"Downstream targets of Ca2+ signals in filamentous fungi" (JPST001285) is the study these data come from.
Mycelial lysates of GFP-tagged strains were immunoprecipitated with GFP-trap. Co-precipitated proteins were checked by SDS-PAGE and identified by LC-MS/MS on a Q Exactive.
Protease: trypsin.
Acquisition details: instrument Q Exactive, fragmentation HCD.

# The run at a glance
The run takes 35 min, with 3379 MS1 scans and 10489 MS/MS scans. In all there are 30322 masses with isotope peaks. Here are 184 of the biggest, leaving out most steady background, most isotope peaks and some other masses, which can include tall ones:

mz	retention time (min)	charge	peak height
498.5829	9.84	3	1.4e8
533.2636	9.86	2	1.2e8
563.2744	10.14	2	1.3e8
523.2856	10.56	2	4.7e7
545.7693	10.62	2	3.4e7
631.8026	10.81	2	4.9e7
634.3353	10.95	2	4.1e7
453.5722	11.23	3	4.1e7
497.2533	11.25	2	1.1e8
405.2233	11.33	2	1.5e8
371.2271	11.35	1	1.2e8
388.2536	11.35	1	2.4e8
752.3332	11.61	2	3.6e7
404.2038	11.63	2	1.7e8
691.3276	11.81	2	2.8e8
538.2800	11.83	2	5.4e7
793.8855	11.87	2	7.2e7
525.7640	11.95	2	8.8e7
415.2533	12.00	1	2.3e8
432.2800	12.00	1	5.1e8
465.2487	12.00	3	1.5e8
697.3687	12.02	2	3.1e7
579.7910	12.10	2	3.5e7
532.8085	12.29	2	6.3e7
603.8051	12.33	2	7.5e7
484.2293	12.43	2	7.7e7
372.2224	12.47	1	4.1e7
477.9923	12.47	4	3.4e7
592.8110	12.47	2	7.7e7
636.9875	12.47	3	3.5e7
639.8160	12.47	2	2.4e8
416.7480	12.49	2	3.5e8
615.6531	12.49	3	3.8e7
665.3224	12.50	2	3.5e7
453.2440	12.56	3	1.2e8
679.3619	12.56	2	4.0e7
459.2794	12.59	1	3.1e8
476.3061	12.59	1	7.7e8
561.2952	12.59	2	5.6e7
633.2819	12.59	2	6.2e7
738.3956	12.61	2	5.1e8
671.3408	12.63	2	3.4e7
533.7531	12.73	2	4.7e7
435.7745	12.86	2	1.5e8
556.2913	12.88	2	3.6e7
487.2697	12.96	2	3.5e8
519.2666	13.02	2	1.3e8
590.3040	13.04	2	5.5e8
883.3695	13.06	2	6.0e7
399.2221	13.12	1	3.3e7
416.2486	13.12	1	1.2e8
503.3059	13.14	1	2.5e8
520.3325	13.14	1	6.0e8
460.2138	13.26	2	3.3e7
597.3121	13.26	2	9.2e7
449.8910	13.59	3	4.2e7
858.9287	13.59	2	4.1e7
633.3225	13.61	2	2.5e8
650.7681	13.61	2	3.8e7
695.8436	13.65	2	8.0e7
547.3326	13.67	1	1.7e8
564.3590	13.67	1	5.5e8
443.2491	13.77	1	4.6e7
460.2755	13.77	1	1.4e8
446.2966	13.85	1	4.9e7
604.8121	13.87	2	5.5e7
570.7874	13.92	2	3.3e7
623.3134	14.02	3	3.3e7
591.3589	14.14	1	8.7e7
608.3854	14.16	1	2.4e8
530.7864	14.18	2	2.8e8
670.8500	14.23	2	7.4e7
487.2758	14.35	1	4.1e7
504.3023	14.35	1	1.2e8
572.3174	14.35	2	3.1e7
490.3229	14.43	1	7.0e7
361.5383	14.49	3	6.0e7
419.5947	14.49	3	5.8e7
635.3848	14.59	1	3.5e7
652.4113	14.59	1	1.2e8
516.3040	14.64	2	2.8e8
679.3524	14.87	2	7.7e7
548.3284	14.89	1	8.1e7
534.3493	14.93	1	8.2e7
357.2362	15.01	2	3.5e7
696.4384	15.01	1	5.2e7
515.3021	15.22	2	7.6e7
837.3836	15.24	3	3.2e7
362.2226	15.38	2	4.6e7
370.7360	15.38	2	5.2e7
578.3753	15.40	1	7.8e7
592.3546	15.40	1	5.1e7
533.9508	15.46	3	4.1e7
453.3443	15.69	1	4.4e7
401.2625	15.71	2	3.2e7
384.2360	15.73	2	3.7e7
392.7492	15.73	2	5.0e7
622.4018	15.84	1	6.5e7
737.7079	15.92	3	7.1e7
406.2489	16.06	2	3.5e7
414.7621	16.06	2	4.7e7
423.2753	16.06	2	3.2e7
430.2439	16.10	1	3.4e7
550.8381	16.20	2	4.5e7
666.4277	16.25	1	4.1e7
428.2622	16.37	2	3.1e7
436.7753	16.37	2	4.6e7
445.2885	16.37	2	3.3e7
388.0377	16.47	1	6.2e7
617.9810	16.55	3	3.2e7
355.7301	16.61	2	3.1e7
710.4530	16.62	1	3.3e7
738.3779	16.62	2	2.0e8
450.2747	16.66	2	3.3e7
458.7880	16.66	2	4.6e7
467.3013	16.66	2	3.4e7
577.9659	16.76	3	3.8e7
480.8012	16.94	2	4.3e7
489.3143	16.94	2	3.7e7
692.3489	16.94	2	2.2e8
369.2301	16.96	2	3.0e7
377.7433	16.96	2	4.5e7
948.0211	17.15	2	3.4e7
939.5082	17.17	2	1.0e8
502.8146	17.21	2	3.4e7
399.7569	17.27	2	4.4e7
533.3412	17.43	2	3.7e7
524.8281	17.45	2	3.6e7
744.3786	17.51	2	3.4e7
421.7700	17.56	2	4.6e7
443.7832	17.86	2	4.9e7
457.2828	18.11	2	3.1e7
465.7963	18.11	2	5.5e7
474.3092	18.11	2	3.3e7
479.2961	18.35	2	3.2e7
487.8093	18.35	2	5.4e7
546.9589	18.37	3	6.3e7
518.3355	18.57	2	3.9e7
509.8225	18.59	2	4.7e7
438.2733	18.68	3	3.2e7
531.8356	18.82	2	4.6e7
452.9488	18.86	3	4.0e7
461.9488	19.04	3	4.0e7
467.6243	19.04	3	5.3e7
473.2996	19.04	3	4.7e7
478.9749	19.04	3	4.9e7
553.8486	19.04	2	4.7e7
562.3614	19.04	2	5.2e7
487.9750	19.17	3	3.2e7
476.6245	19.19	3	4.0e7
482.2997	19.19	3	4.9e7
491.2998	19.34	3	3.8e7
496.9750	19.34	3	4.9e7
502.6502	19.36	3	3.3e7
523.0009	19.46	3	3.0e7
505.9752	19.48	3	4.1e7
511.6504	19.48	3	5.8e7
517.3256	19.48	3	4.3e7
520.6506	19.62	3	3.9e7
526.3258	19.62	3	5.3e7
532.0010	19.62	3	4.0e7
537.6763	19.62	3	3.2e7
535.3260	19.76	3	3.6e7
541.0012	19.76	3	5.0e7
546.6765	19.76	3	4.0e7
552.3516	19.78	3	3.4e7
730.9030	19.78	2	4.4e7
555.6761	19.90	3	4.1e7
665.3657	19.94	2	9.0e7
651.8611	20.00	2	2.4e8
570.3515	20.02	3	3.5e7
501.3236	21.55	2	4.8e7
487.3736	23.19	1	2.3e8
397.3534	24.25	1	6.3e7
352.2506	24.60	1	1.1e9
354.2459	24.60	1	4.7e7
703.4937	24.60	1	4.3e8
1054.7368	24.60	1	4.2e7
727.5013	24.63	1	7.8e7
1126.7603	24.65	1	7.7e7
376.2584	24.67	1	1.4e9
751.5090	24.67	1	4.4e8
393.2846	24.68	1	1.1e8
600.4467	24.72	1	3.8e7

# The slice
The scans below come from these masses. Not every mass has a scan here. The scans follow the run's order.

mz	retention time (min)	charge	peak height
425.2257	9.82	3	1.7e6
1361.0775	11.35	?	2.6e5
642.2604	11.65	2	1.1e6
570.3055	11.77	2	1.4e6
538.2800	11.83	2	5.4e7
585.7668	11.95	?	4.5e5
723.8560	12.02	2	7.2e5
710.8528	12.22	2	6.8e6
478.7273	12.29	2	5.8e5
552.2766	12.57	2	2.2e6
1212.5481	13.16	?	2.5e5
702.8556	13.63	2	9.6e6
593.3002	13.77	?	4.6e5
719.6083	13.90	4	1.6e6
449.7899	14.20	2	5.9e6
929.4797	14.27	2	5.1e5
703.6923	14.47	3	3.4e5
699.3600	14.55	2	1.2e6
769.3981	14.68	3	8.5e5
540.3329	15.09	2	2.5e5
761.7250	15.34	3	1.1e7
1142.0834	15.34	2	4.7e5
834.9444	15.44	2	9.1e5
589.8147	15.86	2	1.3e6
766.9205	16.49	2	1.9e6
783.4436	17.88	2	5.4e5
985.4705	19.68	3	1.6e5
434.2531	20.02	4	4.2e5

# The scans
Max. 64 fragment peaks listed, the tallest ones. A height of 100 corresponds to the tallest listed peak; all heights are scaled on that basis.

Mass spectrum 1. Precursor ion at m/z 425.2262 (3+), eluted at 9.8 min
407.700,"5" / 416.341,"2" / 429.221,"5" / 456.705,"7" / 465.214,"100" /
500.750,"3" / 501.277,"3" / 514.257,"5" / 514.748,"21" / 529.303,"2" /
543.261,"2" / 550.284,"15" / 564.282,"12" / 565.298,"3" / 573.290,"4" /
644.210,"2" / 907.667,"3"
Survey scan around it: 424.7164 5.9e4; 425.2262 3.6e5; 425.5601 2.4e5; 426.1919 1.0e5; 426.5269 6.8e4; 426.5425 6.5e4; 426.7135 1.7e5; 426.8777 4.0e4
Fragment ions:
407.700	b6^2
456.705	b7-17^2
465.214	b7^2
514.748	b8^2
543.261	b4
550.284	y9-18^2
564.282	b9^2
Interpretation: RAWERDDVVK 80%

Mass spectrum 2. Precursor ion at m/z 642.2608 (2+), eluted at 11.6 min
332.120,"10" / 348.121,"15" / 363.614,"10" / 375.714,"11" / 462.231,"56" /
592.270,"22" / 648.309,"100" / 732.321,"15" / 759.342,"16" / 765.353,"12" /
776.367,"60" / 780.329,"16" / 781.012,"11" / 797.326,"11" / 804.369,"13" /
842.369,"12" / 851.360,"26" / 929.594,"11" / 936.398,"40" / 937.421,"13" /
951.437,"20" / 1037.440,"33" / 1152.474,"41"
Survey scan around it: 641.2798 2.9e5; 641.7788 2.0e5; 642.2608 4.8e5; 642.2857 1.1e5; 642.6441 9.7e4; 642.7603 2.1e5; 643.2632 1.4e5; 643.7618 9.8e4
Fragment ions:
348.121	b3
462.231	y4
648.309	y5
759.342	y6-17
776.367	y6
936.398	y7
1037.440	y8
1152.474	y9
Interpretation: MDTC[+57.0215]QWSEAR 99%

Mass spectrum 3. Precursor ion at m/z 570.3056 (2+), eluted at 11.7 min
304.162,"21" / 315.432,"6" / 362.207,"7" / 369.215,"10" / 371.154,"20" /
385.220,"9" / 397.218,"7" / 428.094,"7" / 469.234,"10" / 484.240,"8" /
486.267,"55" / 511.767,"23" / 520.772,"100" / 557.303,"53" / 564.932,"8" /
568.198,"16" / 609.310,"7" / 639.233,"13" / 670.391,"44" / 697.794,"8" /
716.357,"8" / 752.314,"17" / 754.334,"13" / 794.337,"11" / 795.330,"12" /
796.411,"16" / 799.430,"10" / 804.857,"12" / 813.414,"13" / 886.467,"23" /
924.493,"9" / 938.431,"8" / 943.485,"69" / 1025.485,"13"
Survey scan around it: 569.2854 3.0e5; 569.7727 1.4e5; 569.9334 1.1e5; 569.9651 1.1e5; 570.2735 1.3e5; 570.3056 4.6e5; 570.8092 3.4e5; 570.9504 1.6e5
Fragment ions:
371.154	PGSE internal
484.240	PGSEL internal
486.267	y4
511.767	y10-18^2
520.772	y10^2
557.303	y5
670.391	y6
799.430	y7
886.467	y8
943.485	y9
Interpretation: VPGSELAPVDR 99%

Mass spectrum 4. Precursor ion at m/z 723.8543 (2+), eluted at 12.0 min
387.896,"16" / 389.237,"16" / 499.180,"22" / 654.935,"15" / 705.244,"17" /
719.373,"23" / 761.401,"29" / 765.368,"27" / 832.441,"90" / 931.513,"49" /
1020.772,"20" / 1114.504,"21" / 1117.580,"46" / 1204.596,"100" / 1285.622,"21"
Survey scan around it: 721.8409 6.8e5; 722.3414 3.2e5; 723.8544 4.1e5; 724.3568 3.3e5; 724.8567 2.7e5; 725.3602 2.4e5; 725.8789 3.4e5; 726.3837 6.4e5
Fragment ions:
389.237	y3
499.180	b5-17
761.401	y7
832.441	y8
931.513	y9
1117.580	y11
1204.596	y12
Interpretation: NQSGEVAATAEELK 90%

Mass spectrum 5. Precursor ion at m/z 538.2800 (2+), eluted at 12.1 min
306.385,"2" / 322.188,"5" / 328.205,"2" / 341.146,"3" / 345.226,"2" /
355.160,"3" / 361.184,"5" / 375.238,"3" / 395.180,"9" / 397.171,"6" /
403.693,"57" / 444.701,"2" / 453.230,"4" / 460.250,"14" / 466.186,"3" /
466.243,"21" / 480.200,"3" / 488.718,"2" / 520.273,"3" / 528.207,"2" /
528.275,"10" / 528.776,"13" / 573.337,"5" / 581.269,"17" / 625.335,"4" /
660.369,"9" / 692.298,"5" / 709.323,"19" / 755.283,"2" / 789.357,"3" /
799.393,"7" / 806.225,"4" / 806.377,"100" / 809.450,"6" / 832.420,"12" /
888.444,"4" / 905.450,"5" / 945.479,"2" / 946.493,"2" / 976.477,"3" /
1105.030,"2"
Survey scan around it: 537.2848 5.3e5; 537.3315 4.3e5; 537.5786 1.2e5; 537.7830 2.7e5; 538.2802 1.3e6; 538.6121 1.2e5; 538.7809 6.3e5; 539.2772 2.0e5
Fragment ions:
322.188	y2
341.146	PQD internal
355.160	y6^2
395.180	y7-17^2
403.693	y7^2
453.230	y8^2
466.243	y4
581.269	y5
692.298	y6-17
709.323	y6
789.357	y7-17
806.377	y7
905.450	y8
976.477	y9
Interpretation: VAVPQDSGFR 99%

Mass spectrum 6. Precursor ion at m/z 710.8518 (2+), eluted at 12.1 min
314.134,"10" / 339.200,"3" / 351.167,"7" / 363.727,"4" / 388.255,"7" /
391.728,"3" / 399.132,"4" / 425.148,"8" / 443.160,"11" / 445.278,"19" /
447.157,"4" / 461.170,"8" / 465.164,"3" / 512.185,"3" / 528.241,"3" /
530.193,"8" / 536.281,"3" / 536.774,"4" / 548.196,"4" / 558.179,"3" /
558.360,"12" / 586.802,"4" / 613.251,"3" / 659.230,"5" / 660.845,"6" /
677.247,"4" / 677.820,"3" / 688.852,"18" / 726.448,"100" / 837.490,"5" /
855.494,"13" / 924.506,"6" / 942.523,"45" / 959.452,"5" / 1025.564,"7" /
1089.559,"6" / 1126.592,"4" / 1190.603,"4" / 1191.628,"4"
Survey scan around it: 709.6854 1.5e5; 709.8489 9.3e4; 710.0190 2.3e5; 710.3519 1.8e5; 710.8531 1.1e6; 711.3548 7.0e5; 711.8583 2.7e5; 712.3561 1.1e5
Fragment ions:
314.134	b3-18
339.200	PALG internal
363.727	y8^2
388.255	y4
445.278	y5
461.170	b4-18
465.164	TM[+15.9949]SE internal
536.281	y11-18^2
536.774	y11-17^2
548.196	b5-18
558.360	y6
586.802	y12-18^2
677.247	b6-18
726.448	y8
855.494	y9
924.506	y10-18
942.523	y10
1025.564	y11-64
1089.559	y11
1190.603	y12
Interpretation: ETTM[+15.9949]SEPALGIGAK 99%

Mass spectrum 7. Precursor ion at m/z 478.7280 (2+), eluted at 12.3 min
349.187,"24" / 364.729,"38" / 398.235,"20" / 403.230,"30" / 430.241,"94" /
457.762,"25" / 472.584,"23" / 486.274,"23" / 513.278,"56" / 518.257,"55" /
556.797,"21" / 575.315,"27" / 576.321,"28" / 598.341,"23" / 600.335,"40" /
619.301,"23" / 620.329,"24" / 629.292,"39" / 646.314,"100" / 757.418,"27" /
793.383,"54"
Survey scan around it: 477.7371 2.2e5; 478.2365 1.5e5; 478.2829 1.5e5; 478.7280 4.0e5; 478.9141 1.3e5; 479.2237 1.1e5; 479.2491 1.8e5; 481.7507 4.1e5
Fragment ions:
403.230	y3
518.257	y4
629.292	y5-17
646.314	y5
793.383	y6
Interpretation: YFQDLDR 95%

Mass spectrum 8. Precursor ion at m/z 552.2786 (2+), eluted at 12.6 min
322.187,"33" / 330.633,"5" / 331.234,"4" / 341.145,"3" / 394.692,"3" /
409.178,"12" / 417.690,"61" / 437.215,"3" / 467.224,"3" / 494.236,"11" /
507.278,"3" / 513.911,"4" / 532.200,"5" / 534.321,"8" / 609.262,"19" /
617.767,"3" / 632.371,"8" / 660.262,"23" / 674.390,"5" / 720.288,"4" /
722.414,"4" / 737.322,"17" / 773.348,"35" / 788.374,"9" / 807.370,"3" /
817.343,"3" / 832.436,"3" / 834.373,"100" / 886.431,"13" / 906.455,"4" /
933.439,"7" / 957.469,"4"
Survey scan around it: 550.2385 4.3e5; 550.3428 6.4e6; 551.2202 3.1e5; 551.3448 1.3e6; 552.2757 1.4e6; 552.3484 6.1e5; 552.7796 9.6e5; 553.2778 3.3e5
Relative to scan 5, the neutral mass is about 28.00 Da heavier. Recurring here: scan 5's y2. Moved by the same mass, divided by the ion's charge: scan 5's y4 to 494.236, y5 to 609.262, y6 to 737.322, y7 to 834.373, y7^2 to 417.690.
Fragment ions:
322.187	y2
341.145	PQD internal
409.178	y7-17^2
417.690	y7^2
467.224	y8^2
494.236	y4
609.262	y5
660.262	PQDS[+27.9949]GF internal
720.288	y6-17
737.322	y6
817.343	y7-17
834.373	y7
933.439	y8
Interpretation: VAVPQDS[+27.9949]GFR 85%

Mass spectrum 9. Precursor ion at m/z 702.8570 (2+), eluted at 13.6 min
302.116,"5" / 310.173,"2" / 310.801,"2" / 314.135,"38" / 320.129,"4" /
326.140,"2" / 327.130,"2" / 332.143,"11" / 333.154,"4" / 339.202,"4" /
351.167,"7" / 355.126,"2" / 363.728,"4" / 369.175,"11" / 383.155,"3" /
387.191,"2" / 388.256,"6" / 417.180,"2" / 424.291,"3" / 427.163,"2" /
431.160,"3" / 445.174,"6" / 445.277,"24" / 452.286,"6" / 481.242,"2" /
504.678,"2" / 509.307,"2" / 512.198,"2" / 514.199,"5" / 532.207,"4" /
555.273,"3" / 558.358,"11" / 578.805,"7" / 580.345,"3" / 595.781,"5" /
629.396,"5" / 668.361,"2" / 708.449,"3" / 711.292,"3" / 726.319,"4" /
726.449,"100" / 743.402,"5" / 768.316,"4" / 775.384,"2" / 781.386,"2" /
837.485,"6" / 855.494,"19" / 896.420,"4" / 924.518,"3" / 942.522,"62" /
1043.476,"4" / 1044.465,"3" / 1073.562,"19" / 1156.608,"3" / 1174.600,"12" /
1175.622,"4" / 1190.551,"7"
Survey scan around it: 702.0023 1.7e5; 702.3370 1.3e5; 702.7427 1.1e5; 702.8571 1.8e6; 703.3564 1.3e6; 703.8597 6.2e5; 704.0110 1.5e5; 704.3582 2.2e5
Against scan 6, the neutral mass is about 15.99 Da lighter. Shared peaks include that scan's y4, y5, y6, y8, y8^2, y9 and y10. Shifted by that mass: scan 6's y11 to 1073.562, y12 to 1174.600.
Fragment ions:
302.116	TMS-18 internal
314.135	b3-18
320.129	TMS internal
332.143	b3
339.202	PALG internal
363.728	y8^2
388.256	y4
445.174	b4-18
445.277	y5
452.286	PALGI internal
509.307	PALGIG internal
532.207	b5-18
558.358	y6
578.805	y12-18^2
629.396	y7
726.449	y8
837.485	y9-18
855.494	y9
924.518	y10-18
942.522	y10
1073.562	y11
1156.608	y12-18
1174.600	y12
Interpretation: ETTMSEPALGIGAK 99%

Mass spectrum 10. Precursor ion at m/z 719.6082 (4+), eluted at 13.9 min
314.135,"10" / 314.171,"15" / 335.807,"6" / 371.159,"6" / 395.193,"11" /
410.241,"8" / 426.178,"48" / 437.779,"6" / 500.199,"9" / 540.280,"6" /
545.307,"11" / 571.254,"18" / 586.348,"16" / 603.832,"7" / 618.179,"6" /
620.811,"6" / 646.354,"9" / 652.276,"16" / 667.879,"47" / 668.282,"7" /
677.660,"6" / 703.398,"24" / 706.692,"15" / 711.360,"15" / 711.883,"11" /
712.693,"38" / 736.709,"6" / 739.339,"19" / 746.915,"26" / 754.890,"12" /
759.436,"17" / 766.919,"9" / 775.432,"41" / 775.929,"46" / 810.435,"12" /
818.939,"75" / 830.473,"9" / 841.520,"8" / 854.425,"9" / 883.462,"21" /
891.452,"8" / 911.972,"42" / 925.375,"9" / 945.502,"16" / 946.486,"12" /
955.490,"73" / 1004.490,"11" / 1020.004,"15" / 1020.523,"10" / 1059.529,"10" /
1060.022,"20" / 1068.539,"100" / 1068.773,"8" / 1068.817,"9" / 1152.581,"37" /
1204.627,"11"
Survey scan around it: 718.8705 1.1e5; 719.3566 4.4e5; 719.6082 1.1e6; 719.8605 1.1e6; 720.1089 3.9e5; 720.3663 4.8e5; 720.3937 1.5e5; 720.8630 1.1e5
Fragment ions:
314.135	PES internal
314.171	b3
395.193	PAPE internal
426.178	PC[+57.0215]PA internal
500.199	PESGE internal
571.254	b5
586.348	y10^2
652.276	PC[+57.0215]PAPE internal
667.879	y11^2
703.398	y12^2
712.693	y20^3
739.339	b7
746.915	y13^2
766.919	y14-17^2
775.432	y14^2
775.929	y14^2 isotope
810.435	y15-17^2
818.939	y15^2
854.425	y24^3
883.462	y16^2
911.972	y17^2
946.486	y18-18^2
955.490	y18^2
1020.004	y19^2
1059.529	y20-18^2
1060.022	y20-17^2
1068.539	y20^2
1152.581	y22^2
Interpretation: EALPC[+57.0215]PAPESGESGSAYSSILNRPTRK as its M+1 isotope 99%

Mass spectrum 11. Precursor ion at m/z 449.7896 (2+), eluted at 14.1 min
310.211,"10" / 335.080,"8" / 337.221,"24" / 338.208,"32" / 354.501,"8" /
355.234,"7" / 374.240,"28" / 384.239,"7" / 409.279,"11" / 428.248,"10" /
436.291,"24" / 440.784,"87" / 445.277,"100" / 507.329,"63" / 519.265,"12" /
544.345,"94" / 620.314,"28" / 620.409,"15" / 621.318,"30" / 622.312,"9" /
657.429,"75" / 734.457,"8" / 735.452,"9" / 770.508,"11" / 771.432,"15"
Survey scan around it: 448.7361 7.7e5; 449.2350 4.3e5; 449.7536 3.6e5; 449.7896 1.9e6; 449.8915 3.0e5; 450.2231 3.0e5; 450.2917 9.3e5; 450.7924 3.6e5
Fragment ions:
337.221	b3-18
338.208	b3-17
355.234	b3
374.240	y3
428.248	y4-17
436.291	b4-18
440.784	precursor-18^2
445.277	y4
507.329	b5-18
544.345	y5
620.409	b6-18
657.429	y6
734.457	b7-18
770.508	y7
Interpretation: QLIVALNK 99%

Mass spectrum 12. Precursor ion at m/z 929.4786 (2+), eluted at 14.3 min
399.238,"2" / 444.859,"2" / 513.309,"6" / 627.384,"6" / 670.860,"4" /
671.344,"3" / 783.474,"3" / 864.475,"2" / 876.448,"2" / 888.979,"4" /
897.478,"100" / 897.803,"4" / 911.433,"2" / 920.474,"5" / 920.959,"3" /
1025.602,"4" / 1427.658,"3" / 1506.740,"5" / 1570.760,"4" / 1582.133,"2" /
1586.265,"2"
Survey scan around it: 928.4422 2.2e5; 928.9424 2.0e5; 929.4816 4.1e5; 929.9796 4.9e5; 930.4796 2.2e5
Fragment ions: -
Interpretation: unknown

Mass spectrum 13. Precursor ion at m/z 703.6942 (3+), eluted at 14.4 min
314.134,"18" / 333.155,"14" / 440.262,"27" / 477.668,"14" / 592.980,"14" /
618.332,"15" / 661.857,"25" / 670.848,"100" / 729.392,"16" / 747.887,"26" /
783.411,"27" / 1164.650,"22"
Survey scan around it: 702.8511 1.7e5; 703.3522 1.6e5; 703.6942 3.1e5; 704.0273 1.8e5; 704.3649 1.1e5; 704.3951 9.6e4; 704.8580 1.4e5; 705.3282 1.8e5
Fragment ions:
333.155	b3
440.262	y4
618.332	y12^2
661.857	y13^2
729.392	y7
747.887	y15^2
783.411	y16^2
1164.650	y11
Interpretation: FANPNAATSAAGIH[+57.0215]FAAPPAR 35%

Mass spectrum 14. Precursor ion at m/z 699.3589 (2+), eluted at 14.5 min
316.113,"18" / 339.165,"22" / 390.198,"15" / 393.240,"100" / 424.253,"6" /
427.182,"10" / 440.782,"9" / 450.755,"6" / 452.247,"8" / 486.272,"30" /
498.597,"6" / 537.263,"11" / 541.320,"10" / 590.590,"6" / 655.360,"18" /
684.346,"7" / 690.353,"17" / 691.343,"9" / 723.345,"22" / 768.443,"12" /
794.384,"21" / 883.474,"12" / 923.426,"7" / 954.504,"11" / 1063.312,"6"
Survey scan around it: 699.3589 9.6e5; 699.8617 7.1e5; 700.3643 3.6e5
Fragment ions: -
Interpretation: unassigned

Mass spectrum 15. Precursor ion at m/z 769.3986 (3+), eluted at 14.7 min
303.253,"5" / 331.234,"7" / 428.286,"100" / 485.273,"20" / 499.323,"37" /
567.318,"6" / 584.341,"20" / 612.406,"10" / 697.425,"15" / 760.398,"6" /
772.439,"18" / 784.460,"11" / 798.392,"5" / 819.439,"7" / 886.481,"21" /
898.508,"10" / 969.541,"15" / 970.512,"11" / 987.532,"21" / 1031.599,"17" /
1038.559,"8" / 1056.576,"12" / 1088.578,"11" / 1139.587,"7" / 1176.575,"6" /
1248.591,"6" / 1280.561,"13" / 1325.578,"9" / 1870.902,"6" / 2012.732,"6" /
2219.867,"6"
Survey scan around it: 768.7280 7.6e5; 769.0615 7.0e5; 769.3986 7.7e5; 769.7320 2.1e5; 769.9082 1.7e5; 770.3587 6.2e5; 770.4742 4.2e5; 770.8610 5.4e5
Fragment ions:
331.234	y3
428.286	y4
485.273	b4
499.323	y5
567.318	b5-17
584.341	b5
612.406	y6
697.425	b6
772.439	y7
784.460	b7
886.481	y8
898.508	b8
969.541	b9
970.512	y9-17
987.532	y9
1038.559	b10-18
1056.576	b10
1088.578	y10
Interpretation: KDIQVLSNASC[+57.0215]TTNC[+57.0215]LAPLAK as its M+2 isotope 99%

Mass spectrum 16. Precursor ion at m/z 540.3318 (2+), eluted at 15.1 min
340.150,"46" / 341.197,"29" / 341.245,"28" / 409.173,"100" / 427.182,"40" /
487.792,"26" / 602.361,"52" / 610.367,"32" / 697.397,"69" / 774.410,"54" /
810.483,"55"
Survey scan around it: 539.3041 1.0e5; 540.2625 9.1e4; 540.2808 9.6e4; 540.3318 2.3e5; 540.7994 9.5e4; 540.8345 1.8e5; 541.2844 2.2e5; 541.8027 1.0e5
Fragment ions:
341.197	y2
610.367	y5
697.397	y6
810.483	y7
Interpretation: GLVLSGVLH[+57.0215]K 40%

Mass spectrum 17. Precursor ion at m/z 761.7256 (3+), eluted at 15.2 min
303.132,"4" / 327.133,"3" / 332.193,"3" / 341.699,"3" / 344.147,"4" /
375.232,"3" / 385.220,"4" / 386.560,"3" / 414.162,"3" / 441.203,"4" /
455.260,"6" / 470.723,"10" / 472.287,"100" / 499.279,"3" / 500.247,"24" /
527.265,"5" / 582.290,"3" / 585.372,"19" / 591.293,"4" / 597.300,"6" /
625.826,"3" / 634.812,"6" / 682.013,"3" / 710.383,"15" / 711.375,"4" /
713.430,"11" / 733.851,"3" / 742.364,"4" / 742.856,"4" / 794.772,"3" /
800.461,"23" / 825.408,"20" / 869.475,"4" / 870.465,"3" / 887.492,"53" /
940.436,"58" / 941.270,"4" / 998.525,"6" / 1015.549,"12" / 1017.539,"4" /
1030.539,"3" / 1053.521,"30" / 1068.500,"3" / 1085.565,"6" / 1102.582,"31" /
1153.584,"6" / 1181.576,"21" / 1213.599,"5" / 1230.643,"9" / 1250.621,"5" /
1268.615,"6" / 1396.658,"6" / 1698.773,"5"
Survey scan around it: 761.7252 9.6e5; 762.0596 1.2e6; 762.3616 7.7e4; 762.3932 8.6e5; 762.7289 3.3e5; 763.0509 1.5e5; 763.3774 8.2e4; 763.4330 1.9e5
Fragment ions:
303.132	SQS internal
344.147	IDD internal
375.232	y3
385.220	b3
455.260	y4-17
470.723	b8^2
472.287	y4
499.279	y9-18^2
500.247	b4
527.265	b9^2
582.290	b10-18^2
585.372	y5
591.293	b10^2
597.300	b5
634.812	b11^2
710.383	b6
713.430	y6
800.461	y7
825.408	b7
869.475	y8-18
870.465	y8-17
887.492	y8
940.436	b8
998.525	y9-17
1015.549	y9
1053.521	b9
1085.565	y10-17
1102.582	y10
1153.584	a10
1181.576	b10
1230.643	y11
1268.615	b11
1396.658	b12
Interpretation: IRDDPIDDLQSQSSQIPLSR 99%

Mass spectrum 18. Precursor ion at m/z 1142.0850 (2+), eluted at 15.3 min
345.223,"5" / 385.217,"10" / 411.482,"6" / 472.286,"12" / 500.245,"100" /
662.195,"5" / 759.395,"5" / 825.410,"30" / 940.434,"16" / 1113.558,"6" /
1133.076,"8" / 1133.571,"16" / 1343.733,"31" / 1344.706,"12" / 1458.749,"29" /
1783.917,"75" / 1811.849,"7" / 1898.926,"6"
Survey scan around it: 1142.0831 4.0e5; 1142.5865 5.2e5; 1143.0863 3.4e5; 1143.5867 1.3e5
Same neutral mass as scan 17, at another charge and at about the same time. The peaks in common include scan 17's b3, b4, b7, b8 and y4.
Fragment ions:
385.217	b3
472.286	y4
500.245	b4
825.410	b7
940.434	b8
1133.076	precursor-18^2
1133.571	precursor-17^2
1343.733	y12
1458.749	y13
1783.917	y16
1811.849	b16
1898.926	y17
Interpretation: IRDDPIDDLQSQSSQIPLSR 90%

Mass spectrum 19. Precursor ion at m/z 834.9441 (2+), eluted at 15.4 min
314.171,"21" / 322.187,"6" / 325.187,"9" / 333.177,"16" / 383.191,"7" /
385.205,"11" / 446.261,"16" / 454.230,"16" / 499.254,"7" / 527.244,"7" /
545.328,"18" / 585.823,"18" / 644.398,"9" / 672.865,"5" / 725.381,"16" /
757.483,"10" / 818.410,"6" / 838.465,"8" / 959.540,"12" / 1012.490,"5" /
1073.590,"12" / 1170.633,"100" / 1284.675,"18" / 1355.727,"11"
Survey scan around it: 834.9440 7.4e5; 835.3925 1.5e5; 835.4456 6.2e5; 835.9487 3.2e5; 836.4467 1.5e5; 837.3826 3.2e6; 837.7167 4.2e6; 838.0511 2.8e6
Fragment ions:
314.171	b3
333.177	y3
385.205	b4
446.261	y4
499.254	b5
527.244	PNSDL internal
545.328	y5
585.823	y11^2
644.398	y6
757.483	y7
959.540	y9
1073.590	y10
1170.633	y11
1284.675	y12
1355.727	y13
Interpretation: ALEANPNSDLVVLGEK 99%

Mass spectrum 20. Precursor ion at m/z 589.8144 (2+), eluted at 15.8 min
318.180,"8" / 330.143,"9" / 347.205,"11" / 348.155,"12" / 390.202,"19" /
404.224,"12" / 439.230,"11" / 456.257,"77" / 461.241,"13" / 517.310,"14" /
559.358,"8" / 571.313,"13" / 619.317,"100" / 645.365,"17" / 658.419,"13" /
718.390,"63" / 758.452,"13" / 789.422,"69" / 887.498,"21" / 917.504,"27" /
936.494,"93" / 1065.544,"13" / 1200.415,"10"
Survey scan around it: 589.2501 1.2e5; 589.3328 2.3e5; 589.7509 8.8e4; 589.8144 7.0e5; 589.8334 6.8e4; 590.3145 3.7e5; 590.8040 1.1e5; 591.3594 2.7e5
Fragment ions:
318.180	FAV internal
330.143	EFA-18 internal
348.155	EFA internal
390.202	b3
439.230	y4-17
456.257	y4
461.241	b4
619.317	y5
718.390	y6
789.422	y7
936.494	y8
1065.544	y9
Interpretation: LEFAVYPSPR 99%

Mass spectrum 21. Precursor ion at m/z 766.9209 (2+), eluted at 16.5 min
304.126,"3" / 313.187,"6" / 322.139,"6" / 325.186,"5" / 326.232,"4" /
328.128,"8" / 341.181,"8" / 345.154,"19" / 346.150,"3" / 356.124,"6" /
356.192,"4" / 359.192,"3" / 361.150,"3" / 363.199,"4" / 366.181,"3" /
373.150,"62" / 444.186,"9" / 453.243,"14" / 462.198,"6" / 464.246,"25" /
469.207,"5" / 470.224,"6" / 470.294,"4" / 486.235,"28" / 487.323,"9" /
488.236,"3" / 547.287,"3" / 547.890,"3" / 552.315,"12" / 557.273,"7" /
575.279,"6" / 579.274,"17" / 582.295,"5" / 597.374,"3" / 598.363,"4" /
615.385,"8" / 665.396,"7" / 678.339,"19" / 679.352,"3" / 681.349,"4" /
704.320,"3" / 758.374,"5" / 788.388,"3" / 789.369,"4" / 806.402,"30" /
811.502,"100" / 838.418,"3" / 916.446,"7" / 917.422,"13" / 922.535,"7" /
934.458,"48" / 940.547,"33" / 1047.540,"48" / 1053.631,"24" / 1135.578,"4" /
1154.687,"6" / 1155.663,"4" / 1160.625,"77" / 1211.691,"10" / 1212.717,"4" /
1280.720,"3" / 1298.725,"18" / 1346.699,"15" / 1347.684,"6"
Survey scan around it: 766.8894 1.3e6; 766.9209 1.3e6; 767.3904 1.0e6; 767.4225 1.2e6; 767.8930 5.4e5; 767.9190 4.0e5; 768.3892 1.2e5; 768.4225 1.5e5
Fragment ions:
304.126	b3-18
322.139	b3
325.186	PVQ internal
356.192	VQQ internal
359.192	SGTL internal
361.150	b4-18
453.243	PVQQ internal
462.198	b5-18
470.294	y4-17
487.323	y4
552.315	PVQQV internal
575.279	b6-18
598.363	y5-17
615.385	y5
665.396	PVQQVL internal
704.320	b7-18
811.502	y7
922.535	y8-18
940.547	y8
1053.631	y9
1154.687	y10
1211.691	y11
1280.720	y12-18
1298.725	y12
Interpretation: SFSGTLEPVQQVLK 99%

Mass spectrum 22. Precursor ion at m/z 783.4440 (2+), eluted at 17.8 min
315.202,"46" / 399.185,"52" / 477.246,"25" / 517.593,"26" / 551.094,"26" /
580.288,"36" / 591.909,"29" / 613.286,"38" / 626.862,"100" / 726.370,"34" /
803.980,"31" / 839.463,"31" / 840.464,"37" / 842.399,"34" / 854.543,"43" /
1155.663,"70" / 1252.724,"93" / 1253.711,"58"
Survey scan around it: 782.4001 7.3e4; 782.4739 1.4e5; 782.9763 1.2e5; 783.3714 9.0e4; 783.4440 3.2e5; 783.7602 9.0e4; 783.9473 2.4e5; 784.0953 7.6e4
Fragment ions:
315.202	y3
613.286	b6
626.862	y12^2
854.543	y8
1155.663	y11
1252.724	y12
Interpretation: VDVPSDVDVILVAPK 90%

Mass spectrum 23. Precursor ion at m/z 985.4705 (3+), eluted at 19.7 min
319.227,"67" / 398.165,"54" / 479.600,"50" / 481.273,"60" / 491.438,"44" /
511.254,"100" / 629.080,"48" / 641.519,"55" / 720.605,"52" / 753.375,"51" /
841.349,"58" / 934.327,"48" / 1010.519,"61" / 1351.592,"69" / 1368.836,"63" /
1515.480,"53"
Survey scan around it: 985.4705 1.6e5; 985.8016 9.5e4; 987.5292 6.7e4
Fragment ions:
398.165	b4
511.254	b5
753.375	y6
1010.519	y9
1351.592	b13
Interpretation: DPANIPWGQDGAEYIVESTGVFTTQEK as its M+2 isotope 60%

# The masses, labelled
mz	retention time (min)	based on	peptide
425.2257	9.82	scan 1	RAWERDDVVK (uncertain)
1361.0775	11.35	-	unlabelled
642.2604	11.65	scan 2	MDTC[+57.0215]QWSEAR
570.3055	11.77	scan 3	VPGSELAPVDR
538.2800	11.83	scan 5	VAVPQDSGFR
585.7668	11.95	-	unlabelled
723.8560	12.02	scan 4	NQSGEVAATAEELK
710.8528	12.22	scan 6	ETTM[+15.9949]SEPALGIGAK
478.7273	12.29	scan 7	YFQDLDR
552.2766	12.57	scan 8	VAVPQDS[+27.9949]GFR
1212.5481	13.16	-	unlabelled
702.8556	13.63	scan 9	ETTMSEPALGIGAK
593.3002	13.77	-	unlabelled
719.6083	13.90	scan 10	EALPC[+57.0215]PAPESGESGSAYSSILNRPTRK as its M+1 isotope
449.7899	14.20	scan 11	QLIVALNK
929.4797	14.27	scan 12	unlabelled
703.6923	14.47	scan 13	FANPNAATSAAGIH[+57.0215]FAAPPAR (only a guess)
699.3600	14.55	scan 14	unlabelled
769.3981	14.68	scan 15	KDIQVLSNASC[+57.0215]TTNC[+57.0215]LAPLAK as its M+2 isotope
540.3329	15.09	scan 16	GLVLSGVLH[+57.0215]K (only a guess)
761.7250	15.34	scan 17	IRDDPIDDLQSQSSQIPLSR
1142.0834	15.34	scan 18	IRDDPIDDLQSQSSQIPLSR
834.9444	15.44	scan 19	ALEANPNSDLVVLGEK
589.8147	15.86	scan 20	LEFAVYPSPR
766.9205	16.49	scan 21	SFSGTLEPVQQVLK
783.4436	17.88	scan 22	VDVPSDVDVILVAPK
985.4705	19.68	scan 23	DPANIPWGQDGAEYIVESTGVFTTQEK as its M+2 isotope (uncertain)
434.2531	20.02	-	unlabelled